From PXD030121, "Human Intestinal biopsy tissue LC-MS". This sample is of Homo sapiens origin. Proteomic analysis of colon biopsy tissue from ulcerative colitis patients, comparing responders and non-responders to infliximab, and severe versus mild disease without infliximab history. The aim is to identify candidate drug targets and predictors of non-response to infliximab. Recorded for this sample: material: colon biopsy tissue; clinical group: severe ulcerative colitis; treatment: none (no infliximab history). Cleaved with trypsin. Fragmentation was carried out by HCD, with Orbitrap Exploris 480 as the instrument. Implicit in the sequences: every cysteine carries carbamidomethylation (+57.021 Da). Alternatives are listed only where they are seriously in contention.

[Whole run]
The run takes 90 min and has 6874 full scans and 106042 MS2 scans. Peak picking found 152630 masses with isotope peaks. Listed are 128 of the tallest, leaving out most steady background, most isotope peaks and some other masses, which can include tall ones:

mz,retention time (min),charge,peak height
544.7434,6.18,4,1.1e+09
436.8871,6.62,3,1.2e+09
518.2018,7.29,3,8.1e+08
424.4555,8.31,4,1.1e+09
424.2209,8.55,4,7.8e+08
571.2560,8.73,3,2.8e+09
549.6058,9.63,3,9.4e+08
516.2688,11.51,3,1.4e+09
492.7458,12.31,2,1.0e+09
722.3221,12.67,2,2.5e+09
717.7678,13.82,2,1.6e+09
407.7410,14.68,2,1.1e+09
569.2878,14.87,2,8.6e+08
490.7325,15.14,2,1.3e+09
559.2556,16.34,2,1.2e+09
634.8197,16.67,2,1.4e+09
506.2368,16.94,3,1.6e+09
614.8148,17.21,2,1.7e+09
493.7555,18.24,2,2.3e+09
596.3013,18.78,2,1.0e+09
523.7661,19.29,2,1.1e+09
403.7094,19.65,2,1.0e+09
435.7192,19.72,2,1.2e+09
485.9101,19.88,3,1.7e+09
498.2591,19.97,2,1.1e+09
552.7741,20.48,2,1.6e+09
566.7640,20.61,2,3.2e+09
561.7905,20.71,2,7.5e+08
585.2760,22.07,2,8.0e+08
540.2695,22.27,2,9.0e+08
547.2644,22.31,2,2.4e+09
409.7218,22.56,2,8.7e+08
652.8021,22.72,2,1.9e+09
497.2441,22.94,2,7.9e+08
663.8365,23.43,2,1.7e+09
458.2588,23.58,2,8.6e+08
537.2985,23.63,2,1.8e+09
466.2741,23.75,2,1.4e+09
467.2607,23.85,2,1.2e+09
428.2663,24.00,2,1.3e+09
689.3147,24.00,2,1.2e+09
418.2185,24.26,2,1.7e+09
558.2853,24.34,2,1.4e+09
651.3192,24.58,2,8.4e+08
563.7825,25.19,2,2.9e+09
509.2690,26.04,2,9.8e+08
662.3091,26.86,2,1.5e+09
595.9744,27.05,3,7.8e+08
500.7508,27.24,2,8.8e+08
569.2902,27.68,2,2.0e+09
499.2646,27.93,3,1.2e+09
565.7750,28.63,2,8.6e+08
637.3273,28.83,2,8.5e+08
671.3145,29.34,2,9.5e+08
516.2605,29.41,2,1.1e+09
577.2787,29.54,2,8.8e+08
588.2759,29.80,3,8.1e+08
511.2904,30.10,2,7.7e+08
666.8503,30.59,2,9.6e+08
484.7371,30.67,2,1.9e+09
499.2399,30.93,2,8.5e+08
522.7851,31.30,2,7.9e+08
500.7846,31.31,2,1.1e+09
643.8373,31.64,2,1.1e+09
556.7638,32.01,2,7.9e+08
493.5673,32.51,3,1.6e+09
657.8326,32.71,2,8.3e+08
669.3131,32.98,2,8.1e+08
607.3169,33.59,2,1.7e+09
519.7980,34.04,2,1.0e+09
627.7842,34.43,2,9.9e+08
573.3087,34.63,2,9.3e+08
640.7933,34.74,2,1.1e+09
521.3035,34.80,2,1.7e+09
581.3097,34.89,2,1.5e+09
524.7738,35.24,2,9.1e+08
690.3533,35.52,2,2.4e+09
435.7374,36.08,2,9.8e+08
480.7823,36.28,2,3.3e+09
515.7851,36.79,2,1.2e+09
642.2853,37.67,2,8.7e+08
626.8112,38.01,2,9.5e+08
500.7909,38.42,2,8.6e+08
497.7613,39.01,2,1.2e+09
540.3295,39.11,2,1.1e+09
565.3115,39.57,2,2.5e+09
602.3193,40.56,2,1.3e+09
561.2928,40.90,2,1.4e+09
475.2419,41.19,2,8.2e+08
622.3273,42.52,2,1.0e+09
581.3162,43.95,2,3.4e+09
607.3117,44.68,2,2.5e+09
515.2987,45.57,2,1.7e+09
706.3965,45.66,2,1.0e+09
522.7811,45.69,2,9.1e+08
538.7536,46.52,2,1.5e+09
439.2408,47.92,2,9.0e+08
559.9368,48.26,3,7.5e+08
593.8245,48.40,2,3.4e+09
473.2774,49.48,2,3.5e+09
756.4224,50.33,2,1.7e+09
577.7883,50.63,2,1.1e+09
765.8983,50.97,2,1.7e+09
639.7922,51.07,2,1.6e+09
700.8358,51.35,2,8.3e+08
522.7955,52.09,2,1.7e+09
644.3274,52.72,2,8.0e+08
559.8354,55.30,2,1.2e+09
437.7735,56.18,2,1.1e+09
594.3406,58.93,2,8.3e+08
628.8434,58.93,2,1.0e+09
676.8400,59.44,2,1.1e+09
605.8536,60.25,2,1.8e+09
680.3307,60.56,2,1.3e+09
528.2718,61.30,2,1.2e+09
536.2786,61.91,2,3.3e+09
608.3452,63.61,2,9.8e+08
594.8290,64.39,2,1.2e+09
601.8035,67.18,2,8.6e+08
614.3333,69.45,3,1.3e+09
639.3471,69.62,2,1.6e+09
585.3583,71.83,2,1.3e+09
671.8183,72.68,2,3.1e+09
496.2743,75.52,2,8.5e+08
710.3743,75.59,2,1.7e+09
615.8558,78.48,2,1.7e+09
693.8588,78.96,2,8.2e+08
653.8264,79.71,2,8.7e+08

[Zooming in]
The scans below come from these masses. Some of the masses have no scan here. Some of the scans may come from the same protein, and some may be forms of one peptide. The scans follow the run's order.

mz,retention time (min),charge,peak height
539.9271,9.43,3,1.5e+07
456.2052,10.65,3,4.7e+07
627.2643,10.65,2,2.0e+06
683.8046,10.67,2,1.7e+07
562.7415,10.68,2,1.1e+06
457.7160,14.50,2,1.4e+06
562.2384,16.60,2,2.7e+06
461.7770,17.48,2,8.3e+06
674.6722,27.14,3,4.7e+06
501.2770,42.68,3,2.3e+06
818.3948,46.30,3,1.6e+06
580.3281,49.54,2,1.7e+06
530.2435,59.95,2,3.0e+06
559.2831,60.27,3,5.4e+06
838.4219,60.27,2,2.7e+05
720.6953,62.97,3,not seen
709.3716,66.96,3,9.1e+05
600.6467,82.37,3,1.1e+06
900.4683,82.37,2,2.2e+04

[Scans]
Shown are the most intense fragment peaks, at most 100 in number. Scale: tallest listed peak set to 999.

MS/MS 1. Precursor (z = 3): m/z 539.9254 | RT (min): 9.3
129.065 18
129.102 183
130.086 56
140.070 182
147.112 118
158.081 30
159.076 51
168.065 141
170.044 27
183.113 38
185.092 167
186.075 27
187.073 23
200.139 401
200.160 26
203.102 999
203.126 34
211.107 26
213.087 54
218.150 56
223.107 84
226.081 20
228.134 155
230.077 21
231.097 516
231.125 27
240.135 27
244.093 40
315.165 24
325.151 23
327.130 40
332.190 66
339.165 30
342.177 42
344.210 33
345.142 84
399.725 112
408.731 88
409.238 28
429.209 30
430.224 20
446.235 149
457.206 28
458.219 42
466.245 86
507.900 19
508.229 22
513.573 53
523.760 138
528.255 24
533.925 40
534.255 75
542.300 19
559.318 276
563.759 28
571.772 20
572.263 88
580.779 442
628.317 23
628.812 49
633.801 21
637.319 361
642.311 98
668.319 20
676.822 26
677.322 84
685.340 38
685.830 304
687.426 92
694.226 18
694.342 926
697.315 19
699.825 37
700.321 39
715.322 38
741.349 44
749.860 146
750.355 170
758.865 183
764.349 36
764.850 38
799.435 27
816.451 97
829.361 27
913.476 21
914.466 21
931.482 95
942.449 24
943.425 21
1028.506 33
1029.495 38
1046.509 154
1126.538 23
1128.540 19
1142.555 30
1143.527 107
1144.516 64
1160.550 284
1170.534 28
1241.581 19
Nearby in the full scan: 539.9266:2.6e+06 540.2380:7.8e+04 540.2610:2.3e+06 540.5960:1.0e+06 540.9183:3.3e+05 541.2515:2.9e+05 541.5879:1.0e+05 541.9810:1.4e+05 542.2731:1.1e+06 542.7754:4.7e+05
First choice: TENLNDDEKLNNAK, 99%
Source protein: Plastin-2 (LCP1, P13796)
Fragment ions: 147.112 [y1], 218.150 [y2], 332.190 [y3], 446.235 [y4], 559.318 [y5], 344.210 [y6++], 816.451 [y7], 408.731 [y7++], 931.482 [y8], 466.245 [y8++], 1046.509 [y9], 523.760 [y9++], 1160.550 [y10], 580.779 [y10++], 637.319 [y11++], 694.342 [y12++], 758.865 [y13++], 231.097 [b2], 345.142 [b3], 458.219 [b4], 572.263 [b5], 129.102 [y1-H2O], 130.086 [y1-NH3], 200.139 [y2-H2O], 315.165 [y3-NH3], 429.209 [y4-NH3], 799.435 [y7-NH3], 399.725 [y7-H2O++], 913.476 [y8-H2O], 1028.506 [y9-H2O], 1143.527 [y10-NH3], 571.772 [y10-H2O++], 628.317 [y11-H2O++], 628.812 [y11-NH3++], 685.340 [y12-H2O++], 685.830 [y12-NH3++], 749.860 [y13-H2O++], 750.355 [y13-NH3++], 213.087 [b2-H2O], 327.130 [b3-H2O], 203.102 [a2], 533.925 [precursor-H2O+++], 534.255 [precursor-NH3+++], 226.081 [internal-EN-H2O], 228.134 [internal-NL], 230.077 [internal-ND], 244.093 [internal-EN], 342.177 [internal-NLN], 457.206 [internal-NLND]

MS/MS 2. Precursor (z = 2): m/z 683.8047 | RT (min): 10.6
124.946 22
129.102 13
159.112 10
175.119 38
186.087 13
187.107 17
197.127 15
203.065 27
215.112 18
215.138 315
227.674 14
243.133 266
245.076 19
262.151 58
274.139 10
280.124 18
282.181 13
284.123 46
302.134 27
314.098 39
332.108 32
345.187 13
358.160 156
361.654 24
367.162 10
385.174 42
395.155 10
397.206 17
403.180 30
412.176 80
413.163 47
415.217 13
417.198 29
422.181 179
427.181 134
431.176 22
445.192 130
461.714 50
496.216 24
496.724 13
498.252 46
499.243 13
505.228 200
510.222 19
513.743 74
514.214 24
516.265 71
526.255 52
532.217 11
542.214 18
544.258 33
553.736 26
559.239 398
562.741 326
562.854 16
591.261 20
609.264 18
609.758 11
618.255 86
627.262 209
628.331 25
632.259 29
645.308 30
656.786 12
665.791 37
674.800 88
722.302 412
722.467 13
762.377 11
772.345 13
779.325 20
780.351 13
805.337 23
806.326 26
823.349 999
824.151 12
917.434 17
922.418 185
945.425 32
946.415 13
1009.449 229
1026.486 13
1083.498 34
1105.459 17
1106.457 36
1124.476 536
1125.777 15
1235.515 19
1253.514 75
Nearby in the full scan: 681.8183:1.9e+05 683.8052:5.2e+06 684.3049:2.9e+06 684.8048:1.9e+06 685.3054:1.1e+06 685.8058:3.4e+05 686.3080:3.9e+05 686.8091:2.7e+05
First choice: LEDSVTYHCSR, 99%
Source protein: Complement factor B (CFB, P00751)
Fragment ions: 175.119 [y1], 262.151 [y2], 422.181 [y3], 559.239 [y4], 722.302 [y5], 361.654 [y5++], 823.349 [y6], 412.176 [y6++], 922.418 [y7], 461.714 [y7++], 1009.449 [y8], 505.228 [y8++], 1124.476 [y9], 562.741 [y9++], 1253.514 [y10], 627.262 [y10++], 243.133 [b2], 358.160 [b3], 445.192 [b4], 544.258 [b5], 645.308 [b6], 945.425 [b8], 1105.459 [b9], 542.214 [y4-NH3], 805.337 [y6-H2O], 806.326 [y6-NH3], 1106.457 [y9-H2O], 553.736 [y9-H2O++], 1235.515 [y10-H2O], 618.255 [y10-H2O++], 427.181 [b4-H2O], 215.138 [a2], 417.198 [a4], 516.265 [a5], 917.434 [a8], 674.800 [precursor-H2O++], 159.112 [internal-SV-CO], 187.107 [internal-SV], 203.065 [internal-DS], 245.076 [internal-ED], 284.123 [internal-DSV-H2O], 302.134 [internal-DSV], 314.098 [internal-EDS-H2O], 332.108 [internal-EDS], 403.180 [internal-DSVT], 431.176 [internal-EDSV]

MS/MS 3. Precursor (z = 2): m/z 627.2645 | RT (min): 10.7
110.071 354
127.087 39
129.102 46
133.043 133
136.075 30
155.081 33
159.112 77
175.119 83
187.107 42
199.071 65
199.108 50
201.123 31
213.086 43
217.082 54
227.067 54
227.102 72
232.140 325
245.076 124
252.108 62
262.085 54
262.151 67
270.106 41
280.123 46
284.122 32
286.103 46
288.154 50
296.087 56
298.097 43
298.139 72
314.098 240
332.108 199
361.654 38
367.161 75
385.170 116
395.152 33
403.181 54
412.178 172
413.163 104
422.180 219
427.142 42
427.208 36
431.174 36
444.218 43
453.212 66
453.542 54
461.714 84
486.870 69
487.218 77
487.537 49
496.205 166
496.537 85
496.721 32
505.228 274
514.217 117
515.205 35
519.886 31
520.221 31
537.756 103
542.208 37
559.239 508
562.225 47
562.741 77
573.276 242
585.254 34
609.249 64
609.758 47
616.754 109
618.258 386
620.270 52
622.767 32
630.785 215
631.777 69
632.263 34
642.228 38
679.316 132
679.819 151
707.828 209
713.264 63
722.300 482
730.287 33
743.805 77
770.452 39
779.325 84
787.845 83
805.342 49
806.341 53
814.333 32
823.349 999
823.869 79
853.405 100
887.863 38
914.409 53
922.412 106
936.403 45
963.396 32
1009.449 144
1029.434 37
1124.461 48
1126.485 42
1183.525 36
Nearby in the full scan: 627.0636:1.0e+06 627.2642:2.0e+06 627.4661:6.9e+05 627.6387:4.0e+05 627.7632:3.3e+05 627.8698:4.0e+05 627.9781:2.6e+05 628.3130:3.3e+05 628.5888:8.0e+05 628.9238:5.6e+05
Compared with scan 2, this peptide measures about 113.08 Da lighter. The peaks in common include that scan's y5++, y6, y6++, y7, y7++, y8, y8++ and y9++. Moved by the same mass: scan 2's b3 to 245.076 (b2 here), b4 to 332.108 (b3 here), b5 to 431.174 (b4 here).
First choice: EDSVTYHCSR, 99%
Source protein: Complement factor B (CFB, P00751)
Fragment ions: 175.119 [y1], 262.151 [y2], 422.180 [y3], 559.239 [y4], 722.300 [y5], 361.654 [y5++], 823.349 [y6], 412.178 [y6++], 922.412 [y7], 461.714 [y7++], 1009.449 [y8], 505.228 [y8++], 562.741 [y9++], 245.076 [b2], 332.108 [b3], 431.174 [b4], 542.208 [y4-NH3], 805.342 [y6-H2O], 496.721 [y8-NH3++], 227.067 [b2-H2O], 314.098 [b3-H2O], 413.163 [b4-H2O], 514.217 [b5-H2O], 814.333 [b7-H2O], 217.082 [a2], 403.181 [a4], 618.258 [precursor-H2O++], 159.112 [internal-SV-CO], 187.107 [internal-SV], 201.123 [internal-VT], 288.154 [internal-SVT], 298.097 [internal-HC], 110.071 [imm. H], 133.043 [imm. C(cam)], 136.075 [imm. Y]

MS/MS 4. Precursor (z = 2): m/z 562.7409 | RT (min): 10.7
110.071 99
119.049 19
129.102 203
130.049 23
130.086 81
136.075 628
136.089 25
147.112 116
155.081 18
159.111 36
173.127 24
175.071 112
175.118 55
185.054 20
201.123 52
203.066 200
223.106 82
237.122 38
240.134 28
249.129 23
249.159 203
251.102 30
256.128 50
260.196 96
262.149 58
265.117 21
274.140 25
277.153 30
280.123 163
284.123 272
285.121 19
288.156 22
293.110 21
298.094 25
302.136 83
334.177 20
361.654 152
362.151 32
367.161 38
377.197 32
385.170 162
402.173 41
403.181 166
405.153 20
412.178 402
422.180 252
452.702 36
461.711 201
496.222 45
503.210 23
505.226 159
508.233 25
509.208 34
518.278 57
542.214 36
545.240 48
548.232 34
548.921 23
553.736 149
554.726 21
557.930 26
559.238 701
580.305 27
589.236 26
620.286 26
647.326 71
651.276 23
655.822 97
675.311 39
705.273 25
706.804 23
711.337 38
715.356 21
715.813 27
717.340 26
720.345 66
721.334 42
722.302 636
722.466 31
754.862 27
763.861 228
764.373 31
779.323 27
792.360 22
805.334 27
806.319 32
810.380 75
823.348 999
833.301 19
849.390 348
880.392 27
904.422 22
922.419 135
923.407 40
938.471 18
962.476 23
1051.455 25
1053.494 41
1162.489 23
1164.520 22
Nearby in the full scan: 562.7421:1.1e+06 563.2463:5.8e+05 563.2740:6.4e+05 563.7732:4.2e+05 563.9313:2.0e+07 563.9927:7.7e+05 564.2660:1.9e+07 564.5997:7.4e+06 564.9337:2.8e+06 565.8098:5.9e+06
Compared with scan 3, the neutral mass is about 129.05 Da lighter. Shared peaks include scan 3's y4, y5, y5++, y6, y6++, y7, y7++ and y8++. Moved by the same mass: that scan's b3 to 203.066 (b2 here).
First choice: DSVTYHCSR, 99%
Source protein: Complement factor B (CFB, P00751)
Fragment ions: 175.118 [y1], 262.149 [y2], 422.180 [y3], 559.238 [y4], 280.123 [y4++], 722.302 [y5], 361.654 [y5++], 823.348 [y6], 412.178 [y6++], 922.419 [y7], 461.711 [y7++], 505.226 [y8++], 203.066 [b2], 302.136 [b3], 403.181 [b4], 405.153 [y3-NH3], 542.214 [y4-NH3], 705.273 [y5-NH3], 805.334 [y6-H2O], 806.319 [y6-NH3], 452.702 [y7-H2O++], 496.222 [y8-H2O++], 185.054 [b2-H2O], 284.123 [b3-H2O], 385.170 [b4-H2O], 548.232 [b5-H2O], 175.071 [a2], 274.140 [a3], 553.736 [precursor-H2O++], 173.127 [internal-VT-CO], 201.123 [internal-VT], 237.122 [internal-TY-CO], 265.117 [internal-TY], 288.156 [internal-SVT], 298.094 [internal-HC], 402.173 [internal-TYH], 110.071 [imm. H], 136.075 [imm. Y]

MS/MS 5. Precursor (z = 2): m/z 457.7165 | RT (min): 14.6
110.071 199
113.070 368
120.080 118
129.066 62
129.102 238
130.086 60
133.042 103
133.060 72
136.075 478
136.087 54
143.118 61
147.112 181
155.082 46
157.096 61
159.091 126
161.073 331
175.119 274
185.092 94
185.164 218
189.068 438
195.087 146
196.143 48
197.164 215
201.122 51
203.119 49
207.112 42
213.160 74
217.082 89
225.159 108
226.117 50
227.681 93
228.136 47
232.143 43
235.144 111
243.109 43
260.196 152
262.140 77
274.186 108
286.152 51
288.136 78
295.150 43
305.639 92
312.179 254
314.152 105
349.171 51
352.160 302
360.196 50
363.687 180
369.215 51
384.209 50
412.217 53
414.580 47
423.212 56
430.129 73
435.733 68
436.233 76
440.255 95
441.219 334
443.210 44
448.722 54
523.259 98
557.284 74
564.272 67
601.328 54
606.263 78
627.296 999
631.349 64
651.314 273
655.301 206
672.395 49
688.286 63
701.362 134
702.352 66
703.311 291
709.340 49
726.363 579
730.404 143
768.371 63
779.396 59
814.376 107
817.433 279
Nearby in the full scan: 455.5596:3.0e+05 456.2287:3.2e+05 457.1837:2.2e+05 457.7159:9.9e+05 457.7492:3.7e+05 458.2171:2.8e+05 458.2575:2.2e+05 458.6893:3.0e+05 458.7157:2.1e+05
First choice: GMVWEHR, 98%
Source protein: Complement factor B (CFB, P00751)
Fragment ions: 175.119 [y1], 312.179 [y2], 441.219 [y3], 627.296 [y4], 314.152 [y4++], 726.363 [y5], 363.687 [y5++], 189.068 [b2], 288.136 [b3], 295.150 [y2-NH3], 423.212 [y3-H2O], 305.639 [y4-NH3++], 709.340 [y5-NH3], 161.073 [a2], 110.071 [imm. H], 159.091 [imm. W]

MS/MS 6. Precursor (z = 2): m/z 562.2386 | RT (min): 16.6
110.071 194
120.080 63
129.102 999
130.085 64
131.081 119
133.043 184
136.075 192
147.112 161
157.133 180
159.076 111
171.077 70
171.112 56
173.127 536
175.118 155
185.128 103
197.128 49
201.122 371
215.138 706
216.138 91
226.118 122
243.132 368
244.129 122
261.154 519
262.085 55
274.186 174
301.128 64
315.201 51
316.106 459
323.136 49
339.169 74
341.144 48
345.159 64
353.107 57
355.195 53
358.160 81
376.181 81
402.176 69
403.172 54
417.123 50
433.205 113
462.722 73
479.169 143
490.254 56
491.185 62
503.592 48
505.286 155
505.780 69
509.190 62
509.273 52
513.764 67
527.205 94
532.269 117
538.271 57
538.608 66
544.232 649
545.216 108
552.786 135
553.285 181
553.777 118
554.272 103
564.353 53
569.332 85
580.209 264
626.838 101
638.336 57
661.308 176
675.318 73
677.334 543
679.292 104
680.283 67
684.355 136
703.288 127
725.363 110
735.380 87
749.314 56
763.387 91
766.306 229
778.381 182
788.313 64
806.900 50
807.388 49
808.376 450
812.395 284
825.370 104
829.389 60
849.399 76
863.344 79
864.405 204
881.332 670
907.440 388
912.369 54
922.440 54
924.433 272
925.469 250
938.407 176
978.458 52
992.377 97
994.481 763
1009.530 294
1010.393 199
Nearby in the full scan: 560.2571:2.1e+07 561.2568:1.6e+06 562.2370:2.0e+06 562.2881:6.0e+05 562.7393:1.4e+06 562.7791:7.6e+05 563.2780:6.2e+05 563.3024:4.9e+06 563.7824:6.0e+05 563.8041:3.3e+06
Compared with scan 2, the neutral mass is about 243.13 Da lighter. Recurring here: that scan's b2 and b3. Moved by the same mass: scan 2's y4 to 316.106 (y2 here), y5 to 479.169 (y3 here), y6 to 580.209 (y4 here), y7 to 679.292 (y5 here), y8 to 766.306 (y6 here).
First choice: LEDSVTYHC, 99%
Source protein: Complement factor B (CFB, P00751)
Fragment ions: 316.106 [y2], 479.169 [y3], 580.209 [y4], 679.292 [y5], 766.306 [y6], 881.332 [y7], 1010.393 [y8], 243.132 [b2], 358.160 [b3], 808.376 [b7], 863.344 [y7-H2O], 992.377 [y8-H2O], 215.138 [a2], 402.176 [internal-TYH], 110.071 [imm. H], 133.043 [imm. C(cam)], 136.075 [imm. Y]

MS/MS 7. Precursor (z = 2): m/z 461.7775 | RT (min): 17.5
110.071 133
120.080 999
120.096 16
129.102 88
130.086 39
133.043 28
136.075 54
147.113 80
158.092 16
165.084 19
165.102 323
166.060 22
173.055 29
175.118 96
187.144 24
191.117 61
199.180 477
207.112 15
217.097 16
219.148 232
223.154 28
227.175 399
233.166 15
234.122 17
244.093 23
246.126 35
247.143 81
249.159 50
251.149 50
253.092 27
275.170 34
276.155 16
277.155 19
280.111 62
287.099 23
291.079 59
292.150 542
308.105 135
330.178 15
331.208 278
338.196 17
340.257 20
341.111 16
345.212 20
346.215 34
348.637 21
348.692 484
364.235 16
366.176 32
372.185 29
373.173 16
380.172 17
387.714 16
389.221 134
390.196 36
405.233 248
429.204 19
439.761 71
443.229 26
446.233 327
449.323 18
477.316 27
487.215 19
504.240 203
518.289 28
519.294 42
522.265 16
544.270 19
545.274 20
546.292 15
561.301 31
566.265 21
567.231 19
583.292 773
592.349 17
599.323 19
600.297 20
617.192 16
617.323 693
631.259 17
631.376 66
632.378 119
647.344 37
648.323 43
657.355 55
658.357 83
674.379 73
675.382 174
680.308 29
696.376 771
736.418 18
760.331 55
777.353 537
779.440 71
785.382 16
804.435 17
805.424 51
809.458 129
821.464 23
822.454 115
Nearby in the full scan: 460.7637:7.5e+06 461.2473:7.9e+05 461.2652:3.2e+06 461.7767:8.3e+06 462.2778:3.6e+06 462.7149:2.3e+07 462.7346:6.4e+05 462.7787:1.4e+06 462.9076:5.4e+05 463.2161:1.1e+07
First choice: LLIHDGVR, 99%
Source protein: Phospholysine phosphohistidine inorganic pyrophosphate phosphatase (LHPP, Q9H008)
Fragment ions: 175.118 [y1], 331.208 [y3], 446.233 [y4], 583.292 [y5], 292.150 [y5++], 696.376 [y6], 348.692 [y6++], 809.458 [y7], 405.233 [y7++], 227.175 [b2], 340.257 [b3], 477.316 [b4], 158.092 [y1-NH3], 429.204 [y4-NH3], 566.265 [y5-NH3], 199.180 [a2], 449.323 [a4], 173.055 [internal-DG], 223.154 [internal-IH-CO], 251.149 [internal-IH], 253.092 [internal-HD], 364.235 [internal-LIH], 366.176 [internal-IHD], 110.071 [imm. H]

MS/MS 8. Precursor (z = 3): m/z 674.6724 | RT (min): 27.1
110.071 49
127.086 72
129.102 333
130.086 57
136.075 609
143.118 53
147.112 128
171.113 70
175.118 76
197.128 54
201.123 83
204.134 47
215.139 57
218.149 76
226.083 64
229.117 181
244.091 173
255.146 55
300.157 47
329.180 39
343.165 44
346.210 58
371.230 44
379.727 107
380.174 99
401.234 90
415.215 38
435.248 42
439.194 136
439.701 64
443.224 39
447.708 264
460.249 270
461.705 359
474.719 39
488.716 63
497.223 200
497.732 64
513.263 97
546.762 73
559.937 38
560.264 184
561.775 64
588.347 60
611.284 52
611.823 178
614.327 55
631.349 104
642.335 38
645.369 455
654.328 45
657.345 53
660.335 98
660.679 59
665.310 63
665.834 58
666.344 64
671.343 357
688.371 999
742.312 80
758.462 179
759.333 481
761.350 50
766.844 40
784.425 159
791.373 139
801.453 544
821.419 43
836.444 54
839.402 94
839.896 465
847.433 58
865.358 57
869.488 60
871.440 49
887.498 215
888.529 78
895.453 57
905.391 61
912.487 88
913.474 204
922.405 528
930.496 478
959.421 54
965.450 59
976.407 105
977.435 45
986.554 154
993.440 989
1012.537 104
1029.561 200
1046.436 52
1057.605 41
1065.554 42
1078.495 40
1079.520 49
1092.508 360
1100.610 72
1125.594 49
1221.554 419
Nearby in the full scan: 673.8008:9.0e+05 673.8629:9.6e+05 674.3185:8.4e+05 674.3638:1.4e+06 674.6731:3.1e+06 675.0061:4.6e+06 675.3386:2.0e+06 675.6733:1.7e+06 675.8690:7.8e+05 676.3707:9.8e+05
First choice: KLENCNYAVELGK[+43.0058]NQAK, 90%
Source protein: Plastin-2 (LCP1, P13796)
Fragment ions: 147.112 [y1], 218.149 [y2], 346.210 [y3], 460.249 [y4], 631.349 [y5], 688.371 [y6], 801.453 [y7], 401.234 [y7++], 930.496 [y8], 1029.561 [y9], 1100.610 [y10], 371.230 [b3], 759.333 [b6], 380.174 [b6++], 922.405 [b7], 461.705 [b7++], 993.440 [b8], 497.223 [b8++], 1092.508 [b9], 546.762 [b9++], 1221.554 [b10], 611.284 [b10++], 129.102 [y1-H2O], 130.086 [y1-NH3], 201.123 [y2-NH3], 329.180 [y3-NH3], 443.224 [y4-NH3], 614.327 [y5-NH3], 671.343 [y6-NH3], 784.425 [y7-NH3], 912.487 [y8-H2O], 913.474 [y8-NH3], 1012.537 [y9-NH3], 742.312 [b6-NH3], 905.391 [b7-NH3], 976.407 [b8-NH3], 488.716 [b8-NH3++], 965.450 [a8], 143.118 [internal-AV-CO], 171.113 [internal-AV], 226.083 [internal-EN-H2O], 229.117 [internal-VE], 244.091 [internal-EN], 300.157 [internal-AVE], 136.075 [imm. Y]

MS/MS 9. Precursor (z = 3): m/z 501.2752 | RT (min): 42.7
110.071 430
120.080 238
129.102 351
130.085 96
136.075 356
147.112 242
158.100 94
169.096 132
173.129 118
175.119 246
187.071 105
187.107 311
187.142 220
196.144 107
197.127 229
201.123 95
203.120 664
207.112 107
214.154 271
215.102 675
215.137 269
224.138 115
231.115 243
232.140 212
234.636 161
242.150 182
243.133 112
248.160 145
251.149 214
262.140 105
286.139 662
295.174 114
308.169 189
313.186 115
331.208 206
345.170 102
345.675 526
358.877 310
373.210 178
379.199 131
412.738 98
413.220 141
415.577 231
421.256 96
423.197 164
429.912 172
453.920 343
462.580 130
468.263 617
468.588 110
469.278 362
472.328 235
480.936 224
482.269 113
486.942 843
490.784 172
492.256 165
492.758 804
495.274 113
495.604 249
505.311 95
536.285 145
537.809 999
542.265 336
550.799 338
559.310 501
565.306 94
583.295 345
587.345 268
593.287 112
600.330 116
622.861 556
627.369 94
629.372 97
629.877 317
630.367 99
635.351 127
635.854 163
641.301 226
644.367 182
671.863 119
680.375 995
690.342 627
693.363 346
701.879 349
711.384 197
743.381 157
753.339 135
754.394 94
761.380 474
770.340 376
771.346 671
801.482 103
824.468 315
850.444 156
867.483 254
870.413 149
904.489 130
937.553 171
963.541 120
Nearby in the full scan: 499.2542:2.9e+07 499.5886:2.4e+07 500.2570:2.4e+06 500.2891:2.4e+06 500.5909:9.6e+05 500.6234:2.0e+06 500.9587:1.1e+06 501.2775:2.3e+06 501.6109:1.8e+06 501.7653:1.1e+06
First choice: none found

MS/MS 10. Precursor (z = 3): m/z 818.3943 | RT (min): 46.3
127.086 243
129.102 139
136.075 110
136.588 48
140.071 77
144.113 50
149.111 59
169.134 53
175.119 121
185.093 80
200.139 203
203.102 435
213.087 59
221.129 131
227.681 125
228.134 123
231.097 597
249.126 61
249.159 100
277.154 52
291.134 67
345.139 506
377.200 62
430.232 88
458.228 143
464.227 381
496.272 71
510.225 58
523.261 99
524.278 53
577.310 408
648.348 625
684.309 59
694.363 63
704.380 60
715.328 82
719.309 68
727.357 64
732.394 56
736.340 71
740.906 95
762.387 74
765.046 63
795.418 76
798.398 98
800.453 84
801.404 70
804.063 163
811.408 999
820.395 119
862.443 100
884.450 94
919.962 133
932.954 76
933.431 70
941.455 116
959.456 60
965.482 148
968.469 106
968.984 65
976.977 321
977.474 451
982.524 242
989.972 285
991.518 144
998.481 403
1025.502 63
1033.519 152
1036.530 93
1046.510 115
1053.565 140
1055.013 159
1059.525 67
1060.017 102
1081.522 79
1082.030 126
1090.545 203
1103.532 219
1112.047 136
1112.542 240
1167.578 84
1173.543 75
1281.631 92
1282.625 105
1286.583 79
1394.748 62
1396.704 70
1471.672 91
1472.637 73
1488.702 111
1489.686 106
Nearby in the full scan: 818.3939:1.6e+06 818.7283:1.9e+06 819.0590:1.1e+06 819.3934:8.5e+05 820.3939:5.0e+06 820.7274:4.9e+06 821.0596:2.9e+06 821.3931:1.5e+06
Compared with scan 1, this peptide measures about 835.41 Da heavier. Recurring here: that scan's b2, b3 and b4. Moved by the same mass: that scan's y1 to 982.524 (y8 here), y2 to 1053.565 (y9 here), y3 to 1167.578 (y10 here), y4 to 1281.631 (y11 here), y5 to 1394.748 (y12 here).
First choice: TENLNDDEKLNNAK[+43.0058]YAISMAR, 90%
Source protein: Plastin-2 (LCP1, P13796)
Fragment ions: 175.119 [y1], 377.200 [y3], 464.227 [y4], 577.310 [y5], 648.348 [y6], 811.408 [y7], 982.524 [y8], 1053.565 [y9], 1167.578 [y10], 1281.631 [y11], 1394.748 [y12], 941.455 [y16++], 998.481 [y17++], 1055.013 [y18++], 1112.047 [y19++], 231.097 [b2], 345.139 [b3], 458.228 [b4], 1286.583 [b11], 1471.672 [b13], 736.340 [b13++], 965.482 [y8-NH3], 1036.530 [y9-NH3], 932.954 [y16-NH3++], 989.972 [y17-NH3++], 1046.510 [y18-NH3++], 1103.532 [y19-NH3++], 213.087 [b2-H2O], 203.102 [a2], 430.232 [a4], 200.139 [internal-NL-CO], 228.134 [internal-NL], 136.075 [imm. Y], 1112.542 [y19++ M+1], 1282.625 [y11 M+1]

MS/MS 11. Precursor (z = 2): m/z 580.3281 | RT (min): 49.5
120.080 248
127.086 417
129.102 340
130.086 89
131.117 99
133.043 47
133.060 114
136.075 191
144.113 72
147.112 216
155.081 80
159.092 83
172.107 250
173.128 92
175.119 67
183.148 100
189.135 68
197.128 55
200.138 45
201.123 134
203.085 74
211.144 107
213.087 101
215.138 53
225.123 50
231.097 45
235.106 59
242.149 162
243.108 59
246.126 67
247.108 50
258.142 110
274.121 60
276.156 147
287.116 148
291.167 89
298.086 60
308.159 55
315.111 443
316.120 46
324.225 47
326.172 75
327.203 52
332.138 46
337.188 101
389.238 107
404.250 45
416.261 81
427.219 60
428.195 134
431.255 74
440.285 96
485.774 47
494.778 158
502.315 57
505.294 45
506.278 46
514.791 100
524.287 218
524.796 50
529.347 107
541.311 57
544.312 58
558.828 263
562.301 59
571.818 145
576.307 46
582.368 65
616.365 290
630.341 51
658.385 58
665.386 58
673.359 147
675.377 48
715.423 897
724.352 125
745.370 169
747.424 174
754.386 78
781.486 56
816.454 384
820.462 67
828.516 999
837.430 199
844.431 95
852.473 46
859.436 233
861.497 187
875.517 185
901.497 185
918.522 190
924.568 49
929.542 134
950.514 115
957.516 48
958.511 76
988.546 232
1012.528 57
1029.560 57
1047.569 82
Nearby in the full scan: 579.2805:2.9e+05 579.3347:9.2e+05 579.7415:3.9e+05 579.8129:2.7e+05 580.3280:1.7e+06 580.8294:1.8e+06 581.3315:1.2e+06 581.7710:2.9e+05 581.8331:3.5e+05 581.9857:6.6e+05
First choice: K[+43.0058]CLVNLIEK, 50%; or [+43.0058]-KCLVNLIEK, 35%
Too few site-determining ions to place the modification firmly.
Source protein: Complement factor B (CFB, P00751)
Fragment ions (top candidate): 147.112 [y1], 276.156 [y2], 389.238 [y3], 616.365 [y5], 828.516 [y7], 988.546 [y8], 494.778 [y8++], 332.138 [b2], 129.102 [y1-H2O], 130.086 [y1-NH3], 258.142 [y2-H2O], 485.774 [y8-H2O++], 315.111 [b2-NH3], 428.195 [b3-NH3], 754.386 [b6-NH3], 144.113 [a1], 571.818 [precursor-NH3++], 327.203 [internal-LVN], 440.285 [internal-LVNL], 133.043 [imm. C(cam)]

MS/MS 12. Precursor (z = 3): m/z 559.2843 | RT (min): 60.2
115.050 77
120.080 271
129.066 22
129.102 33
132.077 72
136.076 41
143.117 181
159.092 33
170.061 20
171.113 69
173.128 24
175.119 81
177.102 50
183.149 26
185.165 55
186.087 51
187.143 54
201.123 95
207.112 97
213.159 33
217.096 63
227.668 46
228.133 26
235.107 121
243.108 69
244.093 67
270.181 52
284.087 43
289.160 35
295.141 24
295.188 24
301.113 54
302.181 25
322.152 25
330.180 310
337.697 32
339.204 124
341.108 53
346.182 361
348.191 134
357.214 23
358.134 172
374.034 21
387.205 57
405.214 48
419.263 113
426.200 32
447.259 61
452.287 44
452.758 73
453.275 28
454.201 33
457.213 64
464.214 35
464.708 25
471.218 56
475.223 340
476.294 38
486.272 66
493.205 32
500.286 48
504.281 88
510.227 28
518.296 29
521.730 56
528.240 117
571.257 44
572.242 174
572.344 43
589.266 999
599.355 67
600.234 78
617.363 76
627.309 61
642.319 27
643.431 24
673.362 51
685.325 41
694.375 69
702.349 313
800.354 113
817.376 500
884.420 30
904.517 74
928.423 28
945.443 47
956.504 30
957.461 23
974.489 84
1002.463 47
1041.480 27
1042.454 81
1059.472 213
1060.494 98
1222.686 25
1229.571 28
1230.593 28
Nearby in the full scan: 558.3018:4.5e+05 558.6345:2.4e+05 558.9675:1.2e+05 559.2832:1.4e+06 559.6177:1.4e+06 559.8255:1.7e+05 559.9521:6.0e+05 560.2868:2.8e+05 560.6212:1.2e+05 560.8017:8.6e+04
First choice: FSLVGIGGQDLNEGNR, 99%
Source protein: Plastin-2 (LCP1, P13796)
Fragment ions: 175.119 [y1], 289.160 [y2], 346.182 [y3], 475.223 [y4], 589.266 [y5], 702.349 [y6], 817.376 [y7], 945.443 [y8], 1002.463 [y9], 1059.472 [y10], 1229.571 [y12], 235.107 [b2], 348.191 [b3], 447.259 [b4], 504.281 [b5], 617.363 [b6], 974.489 [b10], 457.213 [y4-H2O], 571.257 [y5-H2O], 572.242 [y5-NH3], 685.325 [y6-NH3], 800.354 [y7-NH3], 464.214 [y8-H2O++], 464.708 [y8-NH3++], 1042.454 [y10-NH3], 521.730 [y10-NH3++], 217.096 [b2-H2O], 330.180 [b3-H2O], 486.272 [b5-H2O], 599.355 [b6-H2O], 957.461 [b10-NH3], 207.112 [a2], 419.263 [a4], 115.050 [internal-GG], 143.117 [internal-GI-CO], 171.113 [internal-GI], 173.128 [internal-SL-CO], 185.165 [internal-LV-CO], 186.087 [internal-GQ], 201.123 [internal-SL], 213.159 [internal-LV], 228.133 [internal-LN], 243.108 [internal-GGQ], 244.093 [internal-QD], 270.181 [internal-LVG], 301.113 [internal-GQD], 357.214 [internal-SLVG], 358.134 [internal-GGQD], 471.218 [internal-QDLN], 120.080 [imm. F]

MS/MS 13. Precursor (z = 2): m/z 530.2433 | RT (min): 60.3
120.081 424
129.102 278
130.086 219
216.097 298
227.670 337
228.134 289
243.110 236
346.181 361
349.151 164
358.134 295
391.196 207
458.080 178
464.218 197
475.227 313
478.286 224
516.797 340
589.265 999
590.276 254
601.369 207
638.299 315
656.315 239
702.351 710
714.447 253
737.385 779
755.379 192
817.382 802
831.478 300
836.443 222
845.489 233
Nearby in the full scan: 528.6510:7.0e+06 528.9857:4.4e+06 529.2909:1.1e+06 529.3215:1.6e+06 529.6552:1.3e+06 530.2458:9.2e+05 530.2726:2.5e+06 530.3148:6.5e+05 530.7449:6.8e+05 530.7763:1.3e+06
Compared with scan 12, the neutral mass is about 616.36 Da lighter. The peaks in common include that scan's y3, y4, y5, y6 and y7. Shifted by that mass: that scan's b10 to 358.134 (b4 here).
First choice: GGQDLNEGNR, 99%
Source protein: Plastin-2 (LCP1, P13796)
Fragment ions: 346.181 [y3], 475.227 [y4], 589.265 [y5], 702.351 [y6], 817.382 [y7], 243.110 [b3], 358.134 [b4], 464.218 [y8-H2O++]

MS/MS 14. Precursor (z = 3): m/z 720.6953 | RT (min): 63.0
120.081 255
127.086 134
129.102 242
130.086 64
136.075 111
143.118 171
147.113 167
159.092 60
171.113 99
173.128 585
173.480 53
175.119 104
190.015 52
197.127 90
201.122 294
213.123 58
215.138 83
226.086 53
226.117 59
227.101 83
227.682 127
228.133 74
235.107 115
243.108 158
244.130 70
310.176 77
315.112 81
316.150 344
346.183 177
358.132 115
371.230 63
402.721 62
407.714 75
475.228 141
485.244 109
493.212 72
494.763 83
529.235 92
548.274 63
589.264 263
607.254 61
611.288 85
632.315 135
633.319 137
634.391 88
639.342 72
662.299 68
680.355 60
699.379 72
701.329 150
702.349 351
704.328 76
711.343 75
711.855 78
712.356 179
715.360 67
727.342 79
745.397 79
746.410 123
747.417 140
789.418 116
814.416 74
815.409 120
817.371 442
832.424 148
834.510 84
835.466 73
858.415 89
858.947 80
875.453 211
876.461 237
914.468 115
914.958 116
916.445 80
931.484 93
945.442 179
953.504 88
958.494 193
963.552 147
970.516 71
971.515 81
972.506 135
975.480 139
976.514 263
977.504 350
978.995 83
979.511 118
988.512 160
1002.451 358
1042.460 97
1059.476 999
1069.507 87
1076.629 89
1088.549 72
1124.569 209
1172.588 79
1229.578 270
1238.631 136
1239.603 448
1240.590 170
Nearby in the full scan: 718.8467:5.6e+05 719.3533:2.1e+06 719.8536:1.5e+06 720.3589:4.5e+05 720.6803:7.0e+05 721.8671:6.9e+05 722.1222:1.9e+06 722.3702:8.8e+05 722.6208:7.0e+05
Relative to scan 12, the neutral mass is about 484.23 Da heavier. Shared peaks include scan 12's y4, y5, y6, y7, y8, y9, y10 and y12. Moved by the same mass: that scan's b3 to 832.424 (b7 here), b4 to 931.484 (b8 here), b5 to 988.512 (b9 here).
First choice: NQAK[+43.0058]FSLVGIGGQDLNEGNR, 85%; or anything else, 15%
Source protein: Plastin-2 (LCP1, P13796)
Fragment ions: 175.119 [y1], 346.183 [y3], 475.228 [y4], 589.264 [y5], 702.349 [y6], 817.371 [y7], 945.442 [y8], 1002.451 [y9], 1059.476 [y10], 1172.588 [y11], 1229.578 [y12], 243.108 [b2], 485.244 [b4], 632.315 [b5], 832.424 [b7], 931.484 [b8], 988.512 [b9], 494.763 [b9++], 493.212 [y9-NH3++], 1042.460 [y10-NH3], 712.356 [y14-H2O++], 914.958 [y17-H2O++], 226.086 [b2-NH3], 701.329 [b6-H2O], 814.416 [b7-H2O], 815.409 [b7-NH3], 407.714 [b7-H2O++], 914.468 [b8-NH3], 970.516 [b9-H2O], 228.133 [internal-GIG], 358.132 [internal-GGQD], 120.081 [imm. F], 971.515 [b9-H2O M+1]

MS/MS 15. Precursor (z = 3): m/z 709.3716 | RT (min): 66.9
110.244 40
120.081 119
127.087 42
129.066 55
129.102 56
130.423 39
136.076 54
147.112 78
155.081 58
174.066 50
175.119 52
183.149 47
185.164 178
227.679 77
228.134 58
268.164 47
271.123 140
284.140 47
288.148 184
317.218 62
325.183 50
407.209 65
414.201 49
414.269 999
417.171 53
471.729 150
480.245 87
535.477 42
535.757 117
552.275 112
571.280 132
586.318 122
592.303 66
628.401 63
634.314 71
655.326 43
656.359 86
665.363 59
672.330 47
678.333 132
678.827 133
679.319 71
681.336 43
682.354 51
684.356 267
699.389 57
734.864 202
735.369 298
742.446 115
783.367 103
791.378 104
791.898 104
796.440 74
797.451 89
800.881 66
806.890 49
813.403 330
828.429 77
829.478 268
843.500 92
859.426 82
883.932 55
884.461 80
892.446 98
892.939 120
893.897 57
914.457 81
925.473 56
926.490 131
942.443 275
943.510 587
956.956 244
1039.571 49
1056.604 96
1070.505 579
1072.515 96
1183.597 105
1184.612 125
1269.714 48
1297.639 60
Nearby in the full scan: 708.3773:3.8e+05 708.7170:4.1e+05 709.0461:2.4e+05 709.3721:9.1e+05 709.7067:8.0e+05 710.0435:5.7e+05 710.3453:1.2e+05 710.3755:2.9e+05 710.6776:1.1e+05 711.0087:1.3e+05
First choice: MRPWLEEQINSNTIPGLK, 99%
Source protein: Interferon regulatory factor 2 (IRF2, P14316)
Fragment ions: 147.112 [y1], 317.218 [y3], 414.269 [y4], 628.401 [y6], 742.446 [y7], 829.478 [y8], 943.510 [y9], 1056.604 [y10], 288.148 [b2], 571.280 [b4], 684.356 [b5], 813.403 [b6], 407.209 [b6++], 942.443 [b7], 471.729 [b7++], 1070.505 [b8], 535.757 [b8++], 1183.597 [b9], 592.303 [b9++], 1297.639 [b10], 129.102 [y1-H2O], 926.490 [y9-NH3], 1039.571 [y10-NH3], 271.123 [b2-NH3], 791.378 [b13-H2O++], 914.457 [a7], 127.087 [internal-PG-CO], 155.081 [internal-PG], 228.134 [internal-IN], 268.164 [internal-IPG], 284.140 [internal-PW], 417.171 [internal-NSNT], 783.367 [internal-PWLEEQ]

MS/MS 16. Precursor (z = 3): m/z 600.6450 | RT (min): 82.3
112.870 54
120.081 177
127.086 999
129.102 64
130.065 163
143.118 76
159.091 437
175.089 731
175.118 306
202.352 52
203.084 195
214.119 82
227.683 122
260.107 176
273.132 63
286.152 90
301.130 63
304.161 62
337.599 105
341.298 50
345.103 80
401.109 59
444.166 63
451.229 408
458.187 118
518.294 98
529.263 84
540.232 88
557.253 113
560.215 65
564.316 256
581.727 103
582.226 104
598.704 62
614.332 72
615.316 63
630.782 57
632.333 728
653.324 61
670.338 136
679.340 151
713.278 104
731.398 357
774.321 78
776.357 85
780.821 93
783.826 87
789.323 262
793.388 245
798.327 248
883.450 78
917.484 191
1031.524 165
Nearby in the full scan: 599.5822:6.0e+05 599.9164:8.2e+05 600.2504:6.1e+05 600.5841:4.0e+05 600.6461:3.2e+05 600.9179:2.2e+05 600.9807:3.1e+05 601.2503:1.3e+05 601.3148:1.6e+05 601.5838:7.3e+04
First choice: VNDDIIVNWVNETLR, 99%
Source protein: Plastin-2 (LCP1, P13796)
Fragment ions: 175.118 [y1], 518.294 [y4], 632.333 [y5], 731.398 [y6], 917.484 [y7], 1031.524 [y8], 214.119 [b2], 444.166 [b4], 557.253 [b5], 670.338 [b6], 883.450 [b8], 614.332 [y5-H2O], 615.316 [y5-NH3], 540.232 [b5-NH3], 529.263 [a5], 345.103 [internal-NDD], 458.187 [internal-NDDI], 159.091 [imm. W]

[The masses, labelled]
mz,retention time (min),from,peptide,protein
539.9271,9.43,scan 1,TENLNDDEKLNNAK,LCP1
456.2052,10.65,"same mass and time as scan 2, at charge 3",LEDSVTYHCSR,CFB
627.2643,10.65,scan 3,EDSVTYHCSR,CFB
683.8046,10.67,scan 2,LEDSVTYHCSR,CFB
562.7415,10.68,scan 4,DSVTYHCSR,CFB
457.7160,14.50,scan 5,GMVWEHR,CFB
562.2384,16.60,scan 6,LEDSVTYHC,CFB
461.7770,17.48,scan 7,LLIHDGVR,LHPP
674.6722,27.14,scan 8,KLENCNYAVELGK[+43.0058]NQAK,LCP1
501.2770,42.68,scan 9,no label,-
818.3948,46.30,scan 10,TENLNDDEKLNNAK[+43.0058]YAISMAR,LCP1
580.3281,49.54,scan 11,K[+43.0058]CLVNLIEK (site uncertain),CFB
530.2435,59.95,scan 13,GGQDLNEGNR,LCP1
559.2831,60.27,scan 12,FSLVGIGGQDLNEGNR,LCP1
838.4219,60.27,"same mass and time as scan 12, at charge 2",FSLVGIGGQDLNEGNR,LCP1
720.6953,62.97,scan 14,NQAK[+43.0058]FSLVGIGGQDLNEGNR,LCP1
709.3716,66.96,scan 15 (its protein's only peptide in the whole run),MRPWLEEQINSNTIPGLK,IRF2 (rests on one peptide)
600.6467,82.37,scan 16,VNDDIIVNWVNETLR,LCP1
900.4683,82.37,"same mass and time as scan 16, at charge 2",VNDDIIVNWVNETLR,LCP1

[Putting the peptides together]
- Scans 1, 8, 10, 12, 13, 14 and 16: 7 peptides of Plastin-2 (LCP1, P13796). These scans cover residues 456-488, 516-530 and 571-591 of its 627 residues.
- Scans 2, 3, 4, 5, 6 and 11: 6 peptides of Complement factor B (CFB, P00751). These scans cover residues 183-193, 291-299 and 479-485 of its 764 residues.